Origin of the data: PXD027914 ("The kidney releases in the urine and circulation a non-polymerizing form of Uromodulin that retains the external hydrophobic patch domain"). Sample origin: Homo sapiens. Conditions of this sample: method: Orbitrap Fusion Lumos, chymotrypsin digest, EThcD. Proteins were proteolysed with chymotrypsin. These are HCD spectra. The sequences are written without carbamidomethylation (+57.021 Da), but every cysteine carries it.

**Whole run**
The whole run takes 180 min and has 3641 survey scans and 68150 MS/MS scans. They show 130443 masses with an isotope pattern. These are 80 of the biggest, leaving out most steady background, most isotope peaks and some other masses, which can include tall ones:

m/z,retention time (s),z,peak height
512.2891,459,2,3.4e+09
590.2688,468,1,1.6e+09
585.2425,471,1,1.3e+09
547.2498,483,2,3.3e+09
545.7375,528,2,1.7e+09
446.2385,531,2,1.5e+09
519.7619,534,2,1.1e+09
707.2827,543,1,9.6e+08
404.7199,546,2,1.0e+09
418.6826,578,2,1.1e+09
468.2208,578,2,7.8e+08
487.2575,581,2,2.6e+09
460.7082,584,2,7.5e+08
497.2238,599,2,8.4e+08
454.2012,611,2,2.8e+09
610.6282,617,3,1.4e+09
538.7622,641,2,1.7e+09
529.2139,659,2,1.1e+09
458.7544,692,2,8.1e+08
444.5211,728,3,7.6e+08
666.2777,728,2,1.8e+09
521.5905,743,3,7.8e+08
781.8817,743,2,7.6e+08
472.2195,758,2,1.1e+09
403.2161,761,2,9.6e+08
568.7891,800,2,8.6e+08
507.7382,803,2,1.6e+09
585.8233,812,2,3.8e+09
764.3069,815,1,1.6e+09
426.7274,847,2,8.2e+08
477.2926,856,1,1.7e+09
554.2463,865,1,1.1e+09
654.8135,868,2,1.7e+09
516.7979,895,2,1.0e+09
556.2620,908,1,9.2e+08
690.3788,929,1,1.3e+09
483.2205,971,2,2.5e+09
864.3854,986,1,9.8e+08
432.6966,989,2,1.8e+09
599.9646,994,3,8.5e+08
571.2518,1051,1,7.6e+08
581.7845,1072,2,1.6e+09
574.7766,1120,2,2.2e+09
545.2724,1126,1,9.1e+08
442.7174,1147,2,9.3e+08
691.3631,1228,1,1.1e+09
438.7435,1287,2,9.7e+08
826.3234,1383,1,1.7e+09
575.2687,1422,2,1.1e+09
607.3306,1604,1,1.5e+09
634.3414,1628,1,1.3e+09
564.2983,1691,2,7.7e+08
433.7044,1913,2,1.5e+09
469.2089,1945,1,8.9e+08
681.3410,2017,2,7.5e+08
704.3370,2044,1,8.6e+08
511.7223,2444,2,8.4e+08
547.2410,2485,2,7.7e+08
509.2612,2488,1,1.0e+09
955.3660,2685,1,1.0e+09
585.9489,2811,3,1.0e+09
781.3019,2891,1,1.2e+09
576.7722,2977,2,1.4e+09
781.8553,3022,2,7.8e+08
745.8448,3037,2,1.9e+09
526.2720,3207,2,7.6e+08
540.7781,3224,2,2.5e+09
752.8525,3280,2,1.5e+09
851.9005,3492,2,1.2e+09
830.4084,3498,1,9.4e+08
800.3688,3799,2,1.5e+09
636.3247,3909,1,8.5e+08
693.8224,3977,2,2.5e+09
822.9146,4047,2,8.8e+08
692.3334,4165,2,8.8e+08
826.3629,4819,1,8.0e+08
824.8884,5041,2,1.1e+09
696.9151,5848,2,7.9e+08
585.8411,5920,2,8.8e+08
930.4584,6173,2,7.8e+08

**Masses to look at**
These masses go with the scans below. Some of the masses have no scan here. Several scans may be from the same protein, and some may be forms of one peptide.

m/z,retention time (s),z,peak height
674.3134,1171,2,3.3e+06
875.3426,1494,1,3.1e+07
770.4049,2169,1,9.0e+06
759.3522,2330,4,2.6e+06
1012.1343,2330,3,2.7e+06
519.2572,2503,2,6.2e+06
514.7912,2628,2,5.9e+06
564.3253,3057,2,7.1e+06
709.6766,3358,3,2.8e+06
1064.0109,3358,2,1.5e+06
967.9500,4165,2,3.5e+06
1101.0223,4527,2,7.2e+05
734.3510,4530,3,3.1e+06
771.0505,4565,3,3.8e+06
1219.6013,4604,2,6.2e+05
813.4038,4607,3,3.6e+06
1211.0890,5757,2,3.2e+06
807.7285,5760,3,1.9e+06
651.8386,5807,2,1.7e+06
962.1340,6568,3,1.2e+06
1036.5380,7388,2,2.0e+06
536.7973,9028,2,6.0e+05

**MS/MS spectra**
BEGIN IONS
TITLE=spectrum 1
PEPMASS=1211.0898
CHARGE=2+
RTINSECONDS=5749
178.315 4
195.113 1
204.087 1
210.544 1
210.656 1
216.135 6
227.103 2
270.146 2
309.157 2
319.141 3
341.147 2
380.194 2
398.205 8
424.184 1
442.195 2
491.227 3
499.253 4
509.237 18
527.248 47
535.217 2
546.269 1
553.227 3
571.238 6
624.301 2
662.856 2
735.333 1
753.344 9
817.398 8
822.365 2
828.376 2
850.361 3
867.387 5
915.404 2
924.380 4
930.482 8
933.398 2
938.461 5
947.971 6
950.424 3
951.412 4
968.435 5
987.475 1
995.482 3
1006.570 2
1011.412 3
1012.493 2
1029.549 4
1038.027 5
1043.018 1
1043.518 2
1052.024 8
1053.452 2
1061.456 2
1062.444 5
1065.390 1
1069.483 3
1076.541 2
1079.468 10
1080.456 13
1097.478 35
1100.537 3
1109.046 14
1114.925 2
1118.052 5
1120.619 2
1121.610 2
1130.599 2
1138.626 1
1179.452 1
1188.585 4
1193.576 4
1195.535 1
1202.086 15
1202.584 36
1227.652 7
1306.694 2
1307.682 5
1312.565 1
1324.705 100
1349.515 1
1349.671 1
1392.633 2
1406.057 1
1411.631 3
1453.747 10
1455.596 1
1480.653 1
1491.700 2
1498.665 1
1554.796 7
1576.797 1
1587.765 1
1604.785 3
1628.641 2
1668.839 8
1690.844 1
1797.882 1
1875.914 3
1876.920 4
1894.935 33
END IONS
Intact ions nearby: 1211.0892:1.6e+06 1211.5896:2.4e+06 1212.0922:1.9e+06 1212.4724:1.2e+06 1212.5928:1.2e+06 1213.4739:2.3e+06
Annotation: 195.113 is internal PP, 216.135 is internal SK, 227.103 is internal EP, 319.141 is y2, 341.147 is internal PEN, 380.194 is b4-H2O, 398.205 is b4, 442.195 is internal PENT, 499.253 is a5, 509.237 is b5-H2O, 527.248 is b5, 546.269 is y4, 571.238 is internal PENTE, 624.301 is b6, 662.856 is y11++, 735.333 is b7-H2O, 753.344 is b7, 817.398 is y6, 850.361 is b8-NH3, 867.387 is b8, 930.482 is y7, 938.461 is b17++, 947.971 is y16++, 950.424 is b9-H2O, 951.412 is b9-NH3, 968.435 is b9, 995.482 is b18++, 1012.493 is y17++, 1029.549 is y8, 1043.018 is b19-H2O++, 1043.518 is b19-NH3++, 1052.024 is b19++, 1069.483 is a10, 1076.541 is y18++, 1079.468 is b10-H2O, 1080.456 is b10-NH3, 1097.478 is b10, 1100.537 is b20-NH3++, 1109.046 is b20++, 1130.599 is y9, 1202.086 is parent-H2O++, 1202.584 is parent-NH3++, 1227.652 is y10, 1306.694 is y11-H2O, 1307.682 is y11-NH3, 1324.705 is y11, 1392.633 is b13, 1453.747 is y12, 1491.700 is b14, 1554.796 is y13, 1576.797 is a15, 1587.765 is b15-NH3, 1604.785 is b15, 1668.839 is y14, 1797.882 is y15, 1875.914 is b17, 1876.920 is y16-H2O, 1894.935 is y16
Potential peptides:
- [Gln->pyro-Glu]-QASKEPENTEPPTVIRDNINW [0.99]
From: Low-density lipoprotein receptor-related protein 2 (LRP2, P98164)

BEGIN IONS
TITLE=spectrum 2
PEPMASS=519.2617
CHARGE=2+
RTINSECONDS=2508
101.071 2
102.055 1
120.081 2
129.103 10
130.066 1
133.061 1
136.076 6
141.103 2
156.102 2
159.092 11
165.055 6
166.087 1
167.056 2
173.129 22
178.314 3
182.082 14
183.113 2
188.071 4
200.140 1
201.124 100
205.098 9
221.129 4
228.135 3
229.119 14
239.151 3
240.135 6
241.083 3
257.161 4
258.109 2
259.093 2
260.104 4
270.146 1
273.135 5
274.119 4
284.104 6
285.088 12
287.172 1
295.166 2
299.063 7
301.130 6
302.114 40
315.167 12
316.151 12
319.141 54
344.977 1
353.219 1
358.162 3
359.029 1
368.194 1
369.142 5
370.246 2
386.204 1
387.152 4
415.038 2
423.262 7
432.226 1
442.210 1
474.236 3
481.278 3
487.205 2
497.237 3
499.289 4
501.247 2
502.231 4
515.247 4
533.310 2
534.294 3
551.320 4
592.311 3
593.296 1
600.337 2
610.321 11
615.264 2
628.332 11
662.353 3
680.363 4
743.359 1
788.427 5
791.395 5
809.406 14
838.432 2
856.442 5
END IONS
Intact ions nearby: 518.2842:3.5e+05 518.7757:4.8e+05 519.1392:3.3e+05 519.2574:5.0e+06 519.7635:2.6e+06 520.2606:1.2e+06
Annotation: 101.071 is Q immonium, 102.055 is E immonium, 136.076 is Y immonium, 182.082 is y1, 201.124 is a2, 229.119 is b2, 295.166 is y2, 358.162 is b3, 368.194 is internal EQK-H2O, 369.142 is internal EEQ-H2O, 370.246 is internal QKL, 386.204 is internal EQK, 387.152 is internal EEQ, 423.262 is y3, 487.205 is b4, 499.289 is internal EQKL, 515.247 is internal EEQK, 533.310 is y4-H2O, 534.294 is y4-NH3, 551.320 is y4, 615.264 is b5, 662.353 is y5-H2O, 680.363 is y5, 743.359 is b6, 791.395 is y6-H2O, 809.406 is y6, 838.432 is b7-H2O, 856.442 is b7
Potential peptides:
- DIEEQKLY [0.99]
From: Low-density lipoprotein receptor-related protein 2 (LRP2, P98164) (or a close relative)

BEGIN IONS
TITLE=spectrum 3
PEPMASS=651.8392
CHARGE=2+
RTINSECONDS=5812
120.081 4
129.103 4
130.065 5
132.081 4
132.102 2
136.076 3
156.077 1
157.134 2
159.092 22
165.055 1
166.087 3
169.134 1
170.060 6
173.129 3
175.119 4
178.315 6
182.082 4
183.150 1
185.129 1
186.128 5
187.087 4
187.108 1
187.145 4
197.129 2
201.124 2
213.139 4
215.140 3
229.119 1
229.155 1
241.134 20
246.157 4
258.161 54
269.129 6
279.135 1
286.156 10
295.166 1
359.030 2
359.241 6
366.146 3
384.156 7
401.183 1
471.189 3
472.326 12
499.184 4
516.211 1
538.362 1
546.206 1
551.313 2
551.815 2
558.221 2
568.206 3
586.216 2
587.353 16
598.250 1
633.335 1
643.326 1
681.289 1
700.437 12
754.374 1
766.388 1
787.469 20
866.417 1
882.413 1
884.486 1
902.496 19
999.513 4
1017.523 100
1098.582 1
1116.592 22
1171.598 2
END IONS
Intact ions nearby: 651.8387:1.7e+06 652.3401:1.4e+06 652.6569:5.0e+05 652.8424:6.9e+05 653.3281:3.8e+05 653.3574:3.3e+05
Annotation: 157.134 is internal IA-CO, 159.092 is W immonium, 173.129 is internal SL-CO, 175.119 is y1, 185.129 is internal IA, 201.124 is internal SL, 229.119 is internal LD, 246.157 is y2, 258.161 is a2, 286.156 is b2, 359.241 is y3, 401.183 is b3, 472.326 is y4, 516.211 is b4, 587.353 is y5, 643.326 is parent-NH3++, 700.437 is y6, 787.469 is y7, 884.486 is y8-H2O, 902.496 is y8, 999.513 is y9-H2O, 1017.523 is y9, 1098.582 is y10-H2O, 1116.592 is y10
Potential peptides:
- WVDDSLDIIAR [0.99]
From: Low-density lipoprotein receptor-related protein 2 (LRP2, P98164)

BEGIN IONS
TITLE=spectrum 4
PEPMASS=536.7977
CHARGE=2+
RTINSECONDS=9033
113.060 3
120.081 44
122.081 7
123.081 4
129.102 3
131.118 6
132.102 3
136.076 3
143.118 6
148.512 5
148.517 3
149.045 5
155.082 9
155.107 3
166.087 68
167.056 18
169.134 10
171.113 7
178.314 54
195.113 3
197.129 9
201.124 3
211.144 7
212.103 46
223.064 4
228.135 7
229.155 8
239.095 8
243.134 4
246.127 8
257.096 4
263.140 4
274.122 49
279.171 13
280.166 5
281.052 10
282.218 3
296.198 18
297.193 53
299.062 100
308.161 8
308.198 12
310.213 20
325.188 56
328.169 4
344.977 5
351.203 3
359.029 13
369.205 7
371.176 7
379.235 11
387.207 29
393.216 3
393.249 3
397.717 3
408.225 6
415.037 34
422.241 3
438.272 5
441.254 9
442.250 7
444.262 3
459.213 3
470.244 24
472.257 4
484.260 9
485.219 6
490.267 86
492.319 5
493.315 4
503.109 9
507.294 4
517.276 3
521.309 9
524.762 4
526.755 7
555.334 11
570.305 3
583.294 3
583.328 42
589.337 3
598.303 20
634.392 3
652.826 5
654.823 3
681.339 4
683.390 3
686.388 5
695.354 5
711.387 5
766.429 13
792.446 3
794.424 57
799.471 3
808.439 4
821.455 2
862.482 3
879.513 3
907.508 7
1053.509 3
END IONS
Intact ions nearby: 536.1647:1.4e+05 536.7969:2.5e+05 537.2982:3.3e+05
Annotation: 120.081 is F immonium, 166.087 is y1, 212.103 is internal PGG, 228.135 is internal GGL, 246.127 is a2, 274.122 is b2, 279.171 is y2, 310.213 is internal LPV, 325.188 is internal PGGL, 351.203 is internal PVPG, 371.176 is internal CLP, 387.207 is b3, 393.216 is y4, 408.225 is internal PVPGG, 470.244 is internal CLPV, 484.260 is b4, 490.267 is y5, 521.309 is internal PVPGGL, 555.334 is a5, 583.328 is b5, 589.337 is y6, 686.388 is y7, 766.429 is a8, 794.424 is b8, 799.471 is y8, 879.513 is a9, 907.508 is b9
Potential peptides:
- ICLPVPGGLF [0.99]
From: Low-density lipoprotein receptor-related protein 2 (LRP2, P98164)

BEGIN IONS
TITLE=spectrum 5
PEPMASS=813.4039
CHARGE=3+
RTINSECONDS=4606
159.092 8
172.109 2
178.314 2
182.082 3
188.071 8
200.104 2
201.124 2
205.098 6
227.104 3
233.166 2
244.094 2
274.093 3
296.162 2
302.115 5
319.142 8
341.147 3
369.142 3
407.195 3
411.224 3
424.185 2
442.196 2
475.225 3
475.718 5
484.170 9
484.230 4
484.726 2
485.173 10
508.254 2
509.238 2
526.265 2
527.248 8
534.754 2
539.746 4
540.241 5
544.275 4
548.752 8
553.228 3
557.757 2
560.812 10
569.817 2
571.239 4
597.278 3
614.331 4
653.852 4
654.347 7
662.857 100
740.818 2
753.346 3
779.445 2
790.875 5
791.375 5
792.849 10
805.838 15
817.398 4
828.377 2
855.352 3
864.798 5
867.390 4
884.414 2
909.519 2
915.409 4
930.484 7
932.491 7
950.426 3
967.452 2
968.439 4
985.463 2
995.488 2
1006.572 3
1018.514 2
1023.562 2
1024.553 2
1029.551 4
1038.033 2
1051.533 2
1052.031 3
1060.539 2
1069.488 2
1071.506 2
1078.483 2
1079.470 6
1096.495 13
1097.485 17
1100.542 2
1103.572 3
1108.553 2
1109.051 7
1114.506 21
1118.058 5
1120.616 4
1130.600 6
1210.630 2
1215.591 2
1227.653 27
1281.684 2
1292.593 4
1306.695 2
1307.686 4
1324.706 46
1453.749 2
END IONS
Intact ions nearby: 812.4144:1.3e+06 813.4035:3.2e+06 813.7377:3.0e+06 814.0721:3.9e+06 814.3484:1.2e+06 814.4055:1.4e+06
Against scan 1, the neutral mass is about 17.02 Da heavier. Shared peaks include scan 1's y6, y7, y8, y9, y10, y11, y11++ and y12. Moved by the same mass, divided by the ion's charge: that scan's b5 to 544.275, b8 to 884.414, b9 to 985.463, b10 to 1114.506, b19++ to 1060.539.
Annotation: 159.092 is W immonium, 172.109 is a2, 200.104 is b2, 201.124 is internal TV, 205.098 is y1, 227.104 is internal EP, 244.094 is internal EN, 296.162 is internal PPT, 302.115 is y2-NH3, 319.142 is y2, 341.147 is internal PEN, 442.196 is internal PENT, 484.230 is b9-H2O++, 484.726 is b9-NH3++, 526.265 is b5-H2O, 527.248 is b5-NH3, 544.275 is b5, 548.752 is b10-H2O++, 557.757 is b10++, 571.239 is internal PENTE, 597.278 is b11-H2O++, 614.331 is y10++, 653.852 is y11-H2O++, 654.347 is y11-NH3++, 662.857 is y11++, 753.346 is b7-NH3, 817.398 is y6, 867.390 is b8-NH3, 884.414 is b8, 930.484 is y7, 967.452 is b9-H2O, 968.439 is b9-NH3, 985.463 is b9, 995.488 is b18-NH3++, 1029.551 is y8, 1051.533 is b19-H2O++, 1052.031 is b19-NH3++, 1060.539 is b19++, 1096.495 is b10-H2O, 1097.485 is b10-NH3, 1108.553 is b20-H2O++, 1109.051 is b20-NH3++, 1114.506 is b10, 1130.600 is y9, 1210.630 is y10-NH3, 1227.653 is y10, 1306.695 is y11-H2O, 1307.686 is y11-NH3, 1324.706 is y11, 1453.749 is y12
Potential peptides:
- QASKEPENTEPPTVIRDNINW [0.99]
From: Low-density lipoprotein receptor-related protein 2 (LRP2, P98164)

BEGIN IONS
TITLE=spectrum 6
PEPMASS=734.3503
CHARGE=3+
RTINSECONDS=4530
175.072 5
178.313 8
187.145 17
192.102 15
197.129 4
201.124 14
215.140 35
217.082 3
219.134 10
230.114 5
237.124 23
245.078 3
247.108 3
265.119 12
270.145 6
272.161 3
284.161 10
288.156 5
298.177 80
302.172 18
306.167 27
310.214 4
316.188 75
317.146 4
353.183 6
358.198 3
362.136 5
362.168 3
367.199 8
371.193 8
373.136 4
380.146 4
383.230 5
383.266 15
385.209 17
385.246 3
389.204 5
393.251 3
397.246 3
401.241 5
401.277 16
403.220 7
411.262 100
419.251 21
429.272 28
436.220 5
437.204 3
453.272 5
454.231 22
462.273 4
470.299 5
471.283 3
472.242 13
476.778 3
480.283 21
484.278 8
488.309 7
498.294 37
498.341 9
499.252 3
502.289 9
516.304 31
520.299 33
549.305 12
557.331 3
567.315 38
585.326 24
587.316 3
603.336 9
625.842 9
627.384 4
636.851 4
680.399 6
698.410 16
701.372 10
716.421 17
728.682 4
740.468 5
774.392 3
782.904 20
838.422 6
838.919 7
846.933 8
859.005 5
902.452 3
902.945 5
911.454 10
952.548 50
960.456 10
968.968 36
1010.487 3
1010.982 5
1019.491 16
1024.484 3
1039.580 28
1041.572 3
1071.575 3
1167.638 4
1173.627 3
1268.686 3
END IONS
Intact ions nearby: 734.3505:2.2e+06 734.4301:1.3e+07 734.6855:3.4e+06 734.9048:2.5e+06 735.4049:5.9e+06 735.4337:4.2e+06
Annotation: 237.124 is a2, 247.108 is b2-H2O, 265.119 is b2, 362.136 is b3-H2O, 362.168 is y4, 380.146 is b3, 587.316 is y11++, 636.851 is y12++, 701.372 is y13++, 728.682 is parent-NH3+++, 774.392 is y14-NH3++, 782.904 is y14++, 838.422 is y15-NH3++, 838.919 is y15-NH3++ 13C, 846.933 is y15++, 902.452 is y16-H2O++, 902.945 is y16-NH3++, 911.454 is y16++, 960.456 is y17-NH3++, 968.968 is y17++, 1010.487 is y18-H2O++, 1010.982 is y18-NH3++, 1019.491 is y18++, 1173.627 is y11
Potential peptides:
- YTDEQYEVIERVDKATGAN [0.99]
From: Low-density lipoprotein receptor-related protein 2 (LRP2, P98164)

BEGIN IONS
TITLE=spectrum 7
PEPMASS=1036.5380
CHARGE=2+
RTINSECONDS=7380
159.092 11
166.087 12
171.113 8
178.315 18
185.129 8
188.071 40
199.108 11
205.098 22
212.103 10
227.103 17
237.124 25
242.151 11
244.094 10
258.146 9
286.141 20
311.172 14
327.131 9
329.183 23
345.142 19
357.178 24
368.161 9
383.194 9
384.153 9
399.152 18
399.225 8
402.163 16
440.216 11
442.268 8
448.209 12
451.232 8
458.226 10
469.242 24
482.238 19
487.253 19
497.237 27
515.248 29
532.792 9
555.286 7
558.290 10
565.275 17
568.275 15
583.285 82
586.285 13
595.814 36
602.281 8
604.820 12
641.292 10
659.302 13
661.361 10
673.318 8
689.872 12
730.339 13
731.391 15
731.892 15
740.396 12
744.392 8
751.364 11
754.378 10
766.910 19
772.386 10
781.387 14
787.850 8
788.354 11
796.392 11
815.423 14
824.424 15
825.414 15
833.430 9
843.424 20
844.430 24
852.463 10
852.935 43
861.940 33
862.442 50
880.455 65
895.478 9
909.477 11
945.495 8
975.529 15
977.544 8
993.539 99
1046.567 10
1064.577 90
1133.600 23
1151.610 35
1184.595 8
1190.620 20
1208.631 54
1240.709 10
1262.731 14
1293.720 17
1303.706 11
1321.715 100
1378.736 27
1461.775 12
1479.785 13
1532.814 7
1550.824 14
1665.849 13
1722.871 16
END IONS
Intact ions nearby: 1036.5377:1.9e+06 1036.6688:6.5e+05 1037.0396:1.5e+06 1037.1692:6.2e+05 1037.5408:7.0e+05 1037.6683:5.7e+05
Annotation: 166.087 is y1, 171.113 is internal GI, 185.129 is internal IA, 199.108 is internal TP, 237.124 is y2, 242.151 is internal GIA, 244.094 is internal ADG, 258.146 is internal SGI, 286.141 is internal DGI, 329.183 is internal IASG, 345.142 is internal GTAD, 357.178 is internal ADGI, 399.225 is internal TPTV, 482.238 is b5, 532.792 is b11++, 555.286 is a6, 565.275 is b6-H2O, 583.285 is b6, 595.814 is b13-H2O++, 604.820 is b13++, 661.361 is b14++, 689.872 is b15++, 731.391 is b16-H2O++, 731.892 is b16-H2O++ 13C, 740.396 is b16++, 751.364 is y8, 766.910 is b17-H2O++, 781.387 is b8, 824.424 is b18-H2O++, 833.430 is b18++, 852.463 is a9, 852.935 is b19-H2O++, 861.940 is b19++, 862.442 is b9-H2O, 880.455 is b9, 909.477 is b20-H2O++, 975.529 is b10-H2O, 993.539 is b10, 1046.567 is b11-H2O, 1064.577 is b11, 1133.600 is b12-H2O, 1151.610 is b12, 1190.620 is b13-H2O, 1208.631 is b13, 1293.720 is a14, 1303.706 is b14-H2O, 1321.715 is b14, 1378.736 is b15, 1461.775 is b16-H2O, 1479.785 is b16, 1532.814 is b17-H2O, 1550.824 is b17, 1665.849 is b18, 1722.871 is b19
Potential peptides:
- SSGIHTPTVIASGIGTADGIAF [0.99]
From: Low-density lipoprotein receptor-related protein 2 (LRP2, P98164)

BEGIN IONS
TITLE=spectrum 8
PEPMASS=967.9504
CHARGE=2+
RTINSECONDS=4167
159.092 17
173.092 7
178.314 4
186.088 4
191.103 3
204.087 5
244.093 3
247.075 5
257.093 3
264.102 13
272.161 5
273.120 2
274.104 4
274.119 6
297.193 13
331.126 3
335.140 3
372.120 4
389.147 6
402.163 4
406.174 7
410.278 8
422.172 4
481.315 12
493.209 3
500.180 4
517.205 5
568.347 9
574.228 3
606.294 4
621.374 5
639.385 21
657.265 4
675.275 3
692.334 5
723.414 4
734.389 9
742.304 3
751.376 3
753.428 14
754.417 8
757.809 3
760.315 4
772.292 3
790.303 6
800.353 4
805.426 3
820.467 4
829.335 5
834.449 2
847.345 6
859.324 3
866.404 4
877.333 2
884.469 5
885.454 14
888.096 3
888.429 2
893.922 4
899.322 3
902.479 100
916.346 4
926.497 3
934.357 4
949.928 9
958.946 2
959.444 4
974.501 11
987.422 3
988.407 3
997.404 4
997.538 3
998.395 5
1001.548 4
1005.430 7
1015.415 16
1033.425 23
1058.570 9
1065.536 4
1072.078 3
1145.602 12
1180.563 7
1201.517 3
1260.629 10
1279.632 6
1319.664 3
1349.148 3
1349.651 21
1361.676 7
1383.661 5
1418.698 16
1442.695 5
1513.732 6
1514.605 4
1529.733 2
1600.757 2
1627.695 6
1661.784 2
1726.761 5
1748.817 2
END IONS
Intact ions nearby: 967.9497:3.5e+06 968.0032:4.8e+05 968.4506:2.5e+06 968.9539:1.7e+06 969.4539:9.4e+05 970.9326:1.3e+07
Annotation: 159.092 is W immonium, 186.088 is internal QG, 244.093 is internal DQ, 247.075 is y2-NH3, 264.102 is y2, 272.161 is internal IAS, 273.120 is internal SAN, 274.104 is internal GTD, 274.119 is b2, 297.193 is internal PAK, 331.126 is internal SDQ, 335.140 is y3, 389.147 is b3, 402.163 is internal DQGT, 410.278 is internal PAKI, 422.172 is y4, 481.315 is internal PAKIA, 493.209 is y5, 500.180 is b4-NH3, 517.205 is b4, 568.347 is internal PAKIAS, 574.228 is b5, 606.294 is y6, 657.265 is b6-H2O, 675.275 is b6, 734.389 is y7, 772.292 is b7-H2O, 790.303 is b7, 805.426 is y8, 859.324 is b8-H2O, 866.404 is y18-NH3++, 877.333 is b8, 884.469 is y9-H2O, 885.454 is y9-NH3, 902.479 is y9, 916.346 is b9-H2O, 934.357 is b9, 958.946 is parent-H2O++, 959.444 is parent-NH3++, 1001.548 is y10, 1005.430 is a10, 1015.415 is b10-H2O, 1033.425 is b10, 1058.570 is y11, 1145.602 is y12, 1201.517 is b12, 1260.629 is y13, 1361.676 is y14, 1418.698 is y15, 1442.695 is b14, 1513.732 is b15, 1529.733 is y16-NH3, 1600.757 is b16, 1661.784 is y17, 1748.817 is y18
Potential peptides:
- WSDQGTDSGVPAKIASANM [0.99]
From: Low-density lipoprotein receptor-related protein 2 (LRP2, P98164)

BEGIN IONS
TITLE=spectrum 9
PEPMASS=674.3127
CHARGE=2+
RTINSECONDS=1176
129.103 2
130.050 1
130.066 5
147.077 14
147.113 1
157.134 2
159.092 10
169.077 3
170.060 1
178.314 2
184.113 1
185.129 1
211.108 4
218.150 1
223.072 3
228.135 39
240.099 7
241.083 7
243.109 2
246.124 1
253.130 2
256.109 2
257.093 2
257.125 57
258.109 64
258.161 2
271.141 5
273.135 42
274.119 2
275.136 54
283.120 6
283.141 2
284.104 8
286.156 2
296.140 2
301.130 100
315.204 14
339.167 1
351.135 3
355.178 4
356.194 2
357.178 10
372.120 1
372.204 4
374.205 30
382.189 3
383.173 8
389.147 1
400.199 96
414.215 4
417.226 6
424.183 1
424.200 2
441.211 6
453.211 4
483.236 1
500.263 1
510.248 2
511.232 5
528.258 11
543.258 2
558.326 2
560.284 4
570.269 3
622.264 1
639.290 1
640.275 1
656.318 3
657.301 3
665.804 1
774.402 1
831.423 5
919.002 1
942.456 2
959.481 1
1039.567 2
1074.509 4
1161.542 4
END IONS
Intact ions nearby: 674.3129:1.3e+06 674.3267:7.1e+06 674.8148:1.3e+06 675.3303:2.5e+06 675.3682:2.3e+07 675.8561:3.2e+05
Relative to scan 8, this peptide measures about 587.28 Da lighter. Shared peaks include that scan's b2 and b3. Shifted by that mass: that scan's y7 to 147.113 (y1 here), y8 to 218.150 (y2 here), y9 to 315.204 (y3 here), y12 to 558.326 (y6 here), y14 to 774.402 (y8 here).
Annotation: 129.103 is y1-H2O, 147.113 is y1, 159.092 is W immonium, 218.150 is y2, 246.124 is a2, 256.109 is b2-H2O, 274.119 is b2, 315.204 is y3, 389.147 is b3, 558.326 is y6, 665.804 is parent-NH3++, 774.402 is y8, 831.423 is y9, 942.456 is y10-NH3, 959.481 is y10, 1074.509 is y11, 1161.542 is y12
Potential peptides:
- WSDQGTDSGVPAK [0.90]
From: Low-density lipoprotein receptor-related protein 2 (LRP2, P98164)

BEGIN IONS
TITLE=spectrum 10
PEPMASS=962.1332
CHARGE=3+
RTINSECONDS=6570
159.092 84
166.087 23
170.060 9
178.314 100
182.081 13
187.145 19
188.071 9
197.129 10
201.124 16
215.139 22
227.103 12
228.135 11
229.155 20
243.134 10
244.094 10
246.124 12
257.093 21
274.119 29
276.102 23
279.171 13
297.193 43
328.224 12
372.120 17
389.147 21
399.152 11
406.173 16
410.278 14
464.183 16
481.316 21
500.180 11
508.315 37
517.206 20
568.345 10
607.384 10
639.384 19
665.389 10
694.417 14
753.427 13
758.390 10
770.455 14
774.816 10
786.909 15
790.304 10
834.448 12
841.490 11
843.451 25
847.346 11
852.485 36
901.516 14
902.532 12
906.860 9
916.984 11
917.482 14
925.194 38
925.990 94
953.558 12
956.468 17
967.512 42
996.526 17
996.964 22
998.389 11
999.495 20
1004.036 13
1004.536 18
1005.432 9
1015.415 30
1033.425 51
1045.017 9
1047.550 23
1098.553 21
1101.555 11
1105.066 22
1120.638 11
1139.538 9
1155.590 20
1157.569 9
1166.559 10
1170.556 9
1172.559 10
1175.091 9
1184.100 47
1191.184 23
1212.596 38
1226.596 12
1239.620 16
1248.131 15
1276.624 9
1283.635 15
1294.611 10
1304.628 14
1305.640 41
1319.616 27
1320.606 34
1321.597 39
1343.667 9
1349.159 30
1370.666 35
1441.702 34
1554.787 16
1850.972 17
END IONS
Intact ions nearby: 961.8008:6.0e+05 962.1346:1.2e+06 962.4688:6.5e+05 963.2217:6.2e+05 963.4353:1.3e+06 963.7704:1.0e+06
Annotation: 159.092 is W immonium, 166.087 is y1, 187.145 is internal TL-CO, 197.129 is internal VP, 215.139 is internal TL, 244.094 is internal DQ, 246.124 is a2, 274.119 is b2, 279.171 is y2, 297.193 is internal PAK, 389.147 is b3, 410.278 is internal PAKI, 481.316 is internal PAKIA, 500.180 is b4-NH3, 508.315 is y4, 517.206 is b4, 568.345 is internal PAKIAS, 607.384 is y5, 694.417 is y6, 790.304 is b7, 852.485 is y8, 916.984 is y18-H2O++, 917.482 is y18-NH3++, 925.990 is y18++, 967.512 is y9, 1004.036 is y20++, 1004.536 is y20++ 13C, 1005.432 is a10, 1015.415 is b10-H2O, 1033.425 is b10, 1047.550 is y21++, 1098.553 is y10, 1105.066 is y22++, 1155.590 is y23++, 1175.091 is y24-H2O++, 1184.100 is y24++, 1212.596 is y11, 1239.620 is y25-NH3++, 1248.131 is y25++, 1283.635 is y12, 1294.611 is b26-NH3++, 1305.640 is y26++, 1349.159 is y27++, 1370.666 is y13, 1441.702 is y14, 1554.787 is y15, 1850.972 is y18
Potential peptides:
- WSDQGTDSGVPAKIASANMDGTSVKTLF selected as M+1 [0.99]
From: Low-density lipoprotein receptor-related protein 2 (LRP2, P98164)

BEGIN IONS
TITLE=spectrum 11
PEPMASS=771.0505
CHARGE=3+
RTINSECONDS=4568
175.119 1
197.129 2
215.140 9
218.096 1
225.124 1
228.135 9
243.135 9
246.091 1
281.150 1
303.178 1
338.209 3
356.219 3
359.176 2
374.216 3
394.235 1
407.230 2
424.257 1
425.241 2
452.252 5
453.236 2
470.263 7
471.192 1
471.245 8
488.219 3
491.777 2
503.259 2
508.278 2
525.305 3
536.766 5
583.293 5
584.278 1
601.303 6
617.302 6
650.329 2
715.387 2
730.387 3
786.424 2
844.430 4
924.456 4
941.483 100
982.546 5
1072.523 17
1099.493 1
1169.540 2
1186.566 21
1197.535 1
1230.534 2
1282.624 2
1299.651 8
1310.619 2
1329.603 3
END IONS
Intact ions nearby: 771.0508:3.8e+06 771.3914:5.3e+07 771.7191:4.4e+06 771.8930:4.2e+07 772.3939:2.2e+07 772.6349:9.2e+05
Annotation: 425.241 is b4-H2O, 491.777 is y10++, 715.387 is y7, 786.424 is y8, 982.546 is y10, 1099.493 is b10, 1230.534 is b11, 1329.603 is b12
Potential peptides:
- SLELSDHSETMVPVAGQGRNAL [0.60]
From: Low-density lipoprotein receptor-related protein 2 (LRP2, P98164), if the peptide is right

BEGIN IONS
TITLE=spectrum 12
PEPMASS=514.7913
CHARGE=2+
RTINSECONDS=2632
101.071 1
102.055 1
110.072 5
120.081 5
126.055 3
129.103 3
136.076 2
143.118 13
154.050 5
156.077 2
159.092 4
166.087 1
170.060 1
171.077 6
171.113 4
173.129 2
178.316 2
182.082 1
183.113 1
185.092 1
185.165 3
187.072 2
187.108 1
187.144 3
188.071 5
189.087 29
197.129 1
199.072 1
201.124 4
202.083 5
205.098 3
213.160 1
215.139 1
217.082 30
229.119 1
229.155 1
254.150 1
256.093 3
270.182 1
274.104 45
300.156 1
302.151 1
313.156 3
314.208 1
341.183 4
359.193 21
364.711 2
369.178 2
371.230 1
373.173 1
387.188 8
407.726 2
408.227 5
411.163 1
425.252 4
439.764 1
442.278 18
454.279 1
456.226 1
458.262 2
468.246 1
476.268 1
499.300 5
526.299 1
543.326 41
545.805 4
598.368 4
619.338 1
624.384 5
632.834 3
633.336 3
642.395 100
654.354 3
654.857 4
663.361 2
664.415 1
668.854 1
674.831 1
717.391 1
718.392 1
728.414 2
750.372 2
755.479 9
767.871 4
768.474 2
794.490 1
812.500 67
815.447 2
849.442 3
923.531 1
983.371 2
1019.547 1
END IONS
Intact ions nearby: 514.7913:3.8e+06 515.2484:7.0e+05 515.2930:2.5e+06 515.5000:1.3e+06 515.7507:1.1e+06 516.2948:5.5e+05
Annotation: 102.055 is E immonium, 171.113 is y2-H2O, 173.129 is internal VT-CO, 183.113 is internal VT-H2O, 185.165 is internal IV-CO, 187.072 is internal EG, 189.087 is a2, 199.072 is b2-H2O, 201.124 is internal VT, 213.160 is internal IV, 217.082 is b2, 256.093 is b3-H2O, 270.182 is internal GIV, 274.104 is b3, 300.156 is internal EGI, 314.208 is internal IVT, 359.193 is a4, 369.178 is b4-H2O, 371.230 is internal GIVT, 387.188 is b4, 425.252 is y4-NH3, 442.278 is y4, 454.279 is internal VTPR, 468.246 is b5-H2O, 526.299 is y5-NH3, 543.326 is y5, 624.384 is y6-H2O, 642.395 is y6, 755.479 is y7, 794.490 is y8-H2O, 812.500 is y8, 923.531 is y9-H2O
Potential peptides:
- SEGIVTPRGL [0.99]
From: Low-density lipoprotein receptor-related protein 2 (LRP2, P98164)

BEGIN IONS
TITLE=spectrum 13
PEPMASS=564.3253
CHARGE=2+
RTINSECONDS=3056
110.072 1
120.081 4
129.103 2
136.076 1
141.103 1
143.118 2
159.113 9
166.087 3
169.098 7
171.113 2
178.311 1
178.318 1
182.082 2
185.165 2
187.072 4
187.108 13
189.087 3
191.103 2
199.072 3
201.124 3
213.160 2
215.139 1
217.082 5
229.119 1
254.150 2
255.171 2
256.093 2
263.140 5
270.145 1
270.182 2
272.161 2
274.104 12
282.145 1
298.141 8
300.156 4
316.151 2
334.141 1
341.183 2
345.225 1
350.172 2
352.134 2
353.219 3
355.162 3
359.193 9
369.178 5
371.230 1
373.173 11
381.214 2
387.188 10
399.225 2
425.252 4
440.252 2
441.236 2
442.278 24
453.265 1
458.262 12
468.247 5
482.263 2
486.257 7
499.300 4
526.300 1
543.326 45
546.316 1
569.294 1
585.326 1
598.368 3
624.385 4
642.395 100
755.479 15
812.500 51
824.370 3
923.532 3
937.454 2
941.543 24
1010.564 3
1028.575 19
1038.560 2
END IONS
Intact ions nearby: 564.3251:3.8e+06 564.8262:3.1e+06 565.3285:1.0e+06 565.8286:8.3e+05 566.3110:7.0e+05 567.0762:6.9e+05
Compared with scan 12, the neutral mass is about 99.07 Da heavier. The peaks in common include that scan's y4, y5, y6, y7 and y8. Shifted by that mass: scan 12's b2 to 316.151 (b3 here), b3 to 373.173 (b4 here), b4 to 486.257 (b5 here).
Annotation: 159.113 is a2, 169.098 is b2-H2O, 171.113 is y2-H2O, 185.165 is internal IV-CO, 187.072 is internal EG, 187.108 is b2, 189.087 is internal SE-CO, 199.072 is internal SE-H2O, 201.124 is internal VT, 213.160 is internal IV, 217.082 is internal SE, 256.093 is internal SEG-H2O, 270.182 is internal GIV, 274.104 is internal SEG, 282.145 is internal EGI-H2O, 298.141 is b3-H2O, 300.156 is internal EGI, 316.151 is b3, 345.225 is y3, 355.162 is b4-H2O, 371.230 is internal GIVT, 373.173 is b4, 387.188 is internal SEGI, 399.225 is internal EGIV, 425.252 is y4-NH3, 442.278 is y4, 458.262 is a5, 468.247 is b5-H2O, 486.257 is b5, 526.300 is y5-NH3, 543.326 is y5, 585.326 is b6, 624.385 is y6-H2O, 642.395 is y6, 755.479 is y7, 812.500 is y8, 923.532 is y9-H2O, 941.543 is y9, 1010.564 is y10-H2O, 1028.575 is y10
Potential peptides:
- VSEGIVTPRGL [0.99]
From: Low-density lipoprotein receptor-related protein 2 (LRP2, P98164)

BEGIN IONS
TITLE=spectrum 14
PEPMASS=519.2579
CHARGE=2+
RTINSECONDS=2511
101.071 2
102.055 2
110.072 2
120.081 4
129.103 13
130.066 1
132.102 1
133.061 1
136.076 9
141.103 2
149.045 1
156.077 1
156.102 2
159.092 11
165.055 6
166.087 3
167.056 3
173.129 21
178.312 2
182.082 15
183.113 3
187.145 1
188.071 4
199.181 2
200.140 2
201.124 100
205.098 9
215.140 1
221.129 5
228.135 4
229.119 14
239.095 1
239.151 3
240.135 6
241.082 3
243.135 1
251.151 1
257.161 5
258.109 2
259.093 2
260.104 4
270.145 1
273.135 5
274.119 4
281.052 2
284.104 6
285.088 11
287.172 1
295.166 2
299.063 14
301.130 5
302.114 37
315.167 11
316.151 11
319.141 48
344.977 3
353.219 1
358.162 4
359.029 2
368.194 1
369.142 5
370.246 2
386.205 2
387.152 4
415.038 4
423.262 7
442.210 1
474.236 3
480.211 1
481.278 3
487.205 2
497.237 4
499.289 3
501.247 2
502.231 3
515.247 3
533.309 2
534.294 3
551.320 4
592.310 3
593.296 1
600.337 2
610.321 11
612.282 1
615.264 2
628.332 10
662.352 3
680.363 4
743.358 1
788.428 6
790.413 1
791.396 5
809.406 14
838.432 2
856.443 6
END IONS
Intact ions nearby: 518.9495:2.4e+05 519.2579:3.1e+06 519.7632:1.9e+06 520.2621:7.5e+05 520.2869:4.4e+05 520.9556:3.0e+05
Same precursor as scan 2 and at about the same time. Shared peaks include scan 2's b6, b7, y1, y2, y3, y4, y5 and y6.
Annotation: 101.071 is Q immonium, 102.055 is E immonium, 136.076 is Y immonium, 182.082 is y1, 201.124 is a2, 229.119 is b2, 295.166 is y2, 358.162 is b3, 368.194 is internal EQK-H2O, 369.142 is internal EEQ-H2O, 370.246 is internal QKL, 386.205 is internal EQK, 387.152 is internal EEQ, 423.262 is y3, 487.205 is b4, 499.289 is internal EQKL, 515.247 is internal EEQK, 533.309 is y4-H2O, 534.294 is y4-NH3, 551.320 is y4, 615.264 is b5, 662.352 is y5-H2O, 680.363 is y5, 743.358 is b6, 791.396 is y6-H2O, 809.406 is y6, 838.432 is b7-H2O, 856.443 is b7
Potential peptides:
- DIEEQKLY [0.90]
From: Low-density lipoprotein receptor-related protein 2 (LRP2, P98164) (or a close relative)

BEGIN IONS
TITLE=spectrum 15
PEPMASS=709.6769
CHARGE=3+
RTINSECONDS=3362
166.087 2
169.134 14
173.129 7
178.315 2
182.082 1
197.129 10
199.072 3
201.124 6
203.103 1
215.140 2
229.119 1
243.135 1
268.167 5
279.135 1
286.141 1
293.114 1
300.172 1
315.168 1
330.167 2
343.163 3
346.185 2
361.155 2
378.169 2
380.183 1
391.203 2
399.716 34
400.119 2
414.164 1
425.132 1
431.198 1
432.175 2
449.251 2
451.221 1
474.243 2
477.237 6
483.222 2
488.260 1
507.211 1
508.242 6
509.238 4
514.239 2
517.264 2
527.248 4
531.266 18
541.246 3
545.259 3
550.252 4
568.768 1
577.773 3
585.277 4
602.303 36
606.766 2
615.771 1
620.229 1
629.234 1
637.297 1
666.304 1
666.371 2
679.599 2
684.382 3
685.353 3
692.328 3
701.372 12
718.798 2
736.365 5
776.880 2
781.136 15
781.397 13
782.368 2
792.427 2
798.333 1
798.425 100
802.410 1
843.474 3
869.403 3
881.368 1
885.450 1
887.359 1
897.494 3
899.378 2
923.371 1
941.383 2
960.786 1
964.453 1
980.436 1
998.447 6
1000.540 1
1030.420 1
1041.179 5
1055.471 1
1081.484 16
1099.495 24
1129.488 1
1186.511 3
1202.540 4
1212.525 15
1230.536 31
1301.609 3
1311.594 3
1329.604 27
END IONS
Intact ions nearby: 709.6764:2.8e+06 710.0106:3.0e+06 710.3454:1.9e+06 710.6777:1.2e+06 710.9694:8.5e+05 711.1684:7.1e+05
Annotation: 169.134 is internal VP-CO, 173.129 is a2, 197.129 is internal VP, 201.124 is b2, 215.140 is internal LE-CO, 243.135 is internal LE, 268.167 is internal PVA, 330.167 is b3, 346.185 is y3, 391.203 is y8-NH3++, 399.716 is y8++, 449.251 is y9++, 474.243 is y4, 514.239 is y5-NH3, 531.266 is y5, 541.246 is b10-H2O++, 550.252 is b10++, 585.277 is y6-NH3, 602.303 is y6, 606.766 is b11-H2O++, 615.771 is b11++, 701.372 is y7, 781.397 is y8-NH3, 782.368 is b7, 798.425 is y8, 869.403 is b8, 897.494 is y9, 980.436 is b9-H2O, 998.447 is b9, 1081.484 is b10-H2O, 1099.495 is b10, 1202.540 is a11, 1212.525 is b11-H2O, 1230.536 is b11, 1301.609 is a12, 1311.594 is b12-H2O, 1329.604 is b12
Potential peptides:
- SLELSDHSETMVPVAGQGRN [0.99]
From: Low-density lipoprotein receptor-related protein 2 (LRP2, P98164)

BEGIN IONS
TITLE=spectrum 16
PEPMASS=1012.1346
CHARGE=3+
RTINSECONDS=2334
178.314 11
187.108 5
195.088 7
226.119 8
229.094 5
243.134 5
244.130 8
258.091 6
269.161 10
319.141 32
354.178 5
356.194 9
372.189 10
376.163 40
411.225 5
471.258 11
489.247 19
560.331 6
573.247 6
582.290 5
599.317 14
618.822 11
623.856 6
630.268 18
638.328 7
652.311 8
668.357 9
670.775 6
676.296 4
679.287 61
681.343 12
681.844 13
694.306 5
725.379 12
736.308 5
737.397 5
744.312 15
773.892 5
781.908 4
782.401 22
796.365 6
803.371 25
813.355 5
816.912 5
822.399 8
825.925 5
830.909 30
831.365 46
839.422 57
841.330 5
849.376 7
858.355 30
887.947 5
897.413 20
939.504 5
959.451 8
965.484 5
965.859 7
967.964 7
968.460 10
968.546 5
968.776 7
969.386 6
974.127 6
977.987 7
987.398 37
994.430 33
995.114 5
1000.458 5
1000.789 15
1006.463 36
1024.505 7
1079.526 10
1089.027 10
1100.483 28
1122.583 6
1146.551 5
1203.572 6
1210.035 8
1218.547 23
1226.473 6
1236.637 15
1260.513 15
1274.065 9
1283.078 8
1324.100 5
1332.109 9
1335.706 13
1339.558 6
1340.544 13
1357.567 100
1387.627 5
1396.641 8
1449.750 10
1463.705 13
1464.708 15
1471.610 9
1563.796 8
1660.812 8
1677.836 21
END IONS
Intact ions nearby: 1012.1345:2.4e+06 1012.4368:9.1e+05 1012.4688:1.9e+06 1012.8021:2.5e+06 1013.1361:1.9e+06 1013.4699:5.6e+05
Annotation: 226.119 is b2-H2O, 229.094 is internal NN, 243.134 is internal LE, 244.130 is b2, 258.091 is internal PC, 269.161 is y2, 354.178 is b3-H2O, 356.194 is y3, 372.189 is b3, 471.258 is b4, 573.247 is y5, 582.290 is b5-NH3, 599.317 is b5, 618.822 is b11++, 630.268 is y6, 638.328 is internal PRSPAE, 668.357 is b12++, 670.775 is y12-NH3++, 679.287 is y12++, 725.379 is b13++, 736.308 is y13++, 744.312 is y7, 773.892 is b14-NH3++, 782.401 is b14++, 830.909 is b15-NH3++, 839.422 is b15++, 841.330 is y8-NH3, 858.355 is y8, 887.947 is b16++, 939.504 is b8, 959.451 is b17-NH3++, 967.964 is b17++, 968.460 is b17++ 13C, 969.386 is y9-H2O, 987.398 is y9, 1006.463 is parent-NH3+++, 1024.505 is b18++, 1089.027 is b19++, 1100.483 is y10, 1210.035 is y22-NH3++, 1218.547 is y22++, 1236.637 is b11, 1260.513 is y11, 1274.065 is y23-NH3++, 1332.109 is y24++, 1335.706 is b12, 1339.558 is y12-H2O, 1340.544 is y12-NH3, 1357.567 is y12, 1387.627 is y25-NH3++, 1449.750 is b13, 1471.610 is y13, 1563.796 is b14, 1660.812 is b15-NH3, 1677.836 is b15
Potential peptides:
- DKQVQPRSPAEVNNNPCLENNGGCSHL [0.99]
From: Low-density lipoprotein receptor-related protein 2 (LRP2, P98164)

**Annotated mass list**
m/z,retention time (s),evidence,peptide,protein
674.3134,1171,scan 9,WSDQGTDSGVPAK,LRP2
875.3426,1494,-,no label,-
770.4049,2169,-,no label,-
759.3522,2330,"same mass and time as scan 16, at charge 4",DKQVQPRSPAEVNNNPCLENNGGCSHL,LRP2
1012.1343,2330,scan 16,DKQVQPRSPAEVNNNPCLENNGGCSHL,LRP2
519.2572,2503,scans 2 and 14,DIEEQKLY,LRP2 (or a close relative)
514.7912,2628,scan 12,SEGIVTPRGL,LRP2
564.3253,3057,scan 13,VSEGIVTPRGL,LRP2
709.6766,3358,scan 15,SLELSDHSETMVPVAGQGRN,LRP2
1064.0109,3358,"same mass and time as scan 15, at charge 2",SLELSDHSETMVPVAGQGRN,LRP2
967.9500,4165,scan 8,WSDQGTDSGVPAKIASANM,LRP2
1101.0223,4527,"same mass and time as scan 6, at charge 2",YTDEQYEVIERVDKATGAN,LRP2
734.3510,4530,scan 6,YTDEQYEVIERVDKATGAN,LRP2
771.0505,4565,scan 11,SLELSDHSETMVPVAGQGRNAL (uncertain),"LRP2, if the peptide is right"
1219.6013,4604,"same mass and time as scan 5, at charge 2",QASKEPENTEPPTVIRDNINW,LRP2
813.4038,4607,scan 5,QASKEPENTEPPTVIRDNINW,LRP2
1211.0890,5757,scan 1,[Gln->pyro-Glu]-QASKEPENTEPPTVIRDNINW,LRP2
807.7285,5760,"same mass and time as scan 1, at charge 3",[Gln->pyro-Glu]-QASKEPENTEPPTVIRDNINW,LRP2
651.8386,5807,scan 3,WVDDSLDIIAR,LRP2
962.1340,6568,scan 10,WSDQGTDSGVPAKIASANMDGTSVKTLF selected as M+1,LRP2
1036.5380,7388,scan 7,SSGIHTPTVIASGIGTADGIAF,LRP2
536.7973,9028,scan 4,ICLPVPGGLF,LRP2

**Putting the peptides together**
- Scans 1, 2, 3, 4, 5, 6, 7, 8, 9, 10, 12, 13, 14, 15 and 16: 13 peptides of Low-density lipoprotein receptor-related protein 2 (LRP2, P98164). These scans cover residues 1887-1914, 1927-1934, 1975-1993, 2032-2041, 2077-2096, 2229-2239, 2250-2260, 2302-2322, 2330-2356 and 2452-2473 of its 4655 residues. 1 of the peptides could also come from a close relative. Scan 11 may belong here too.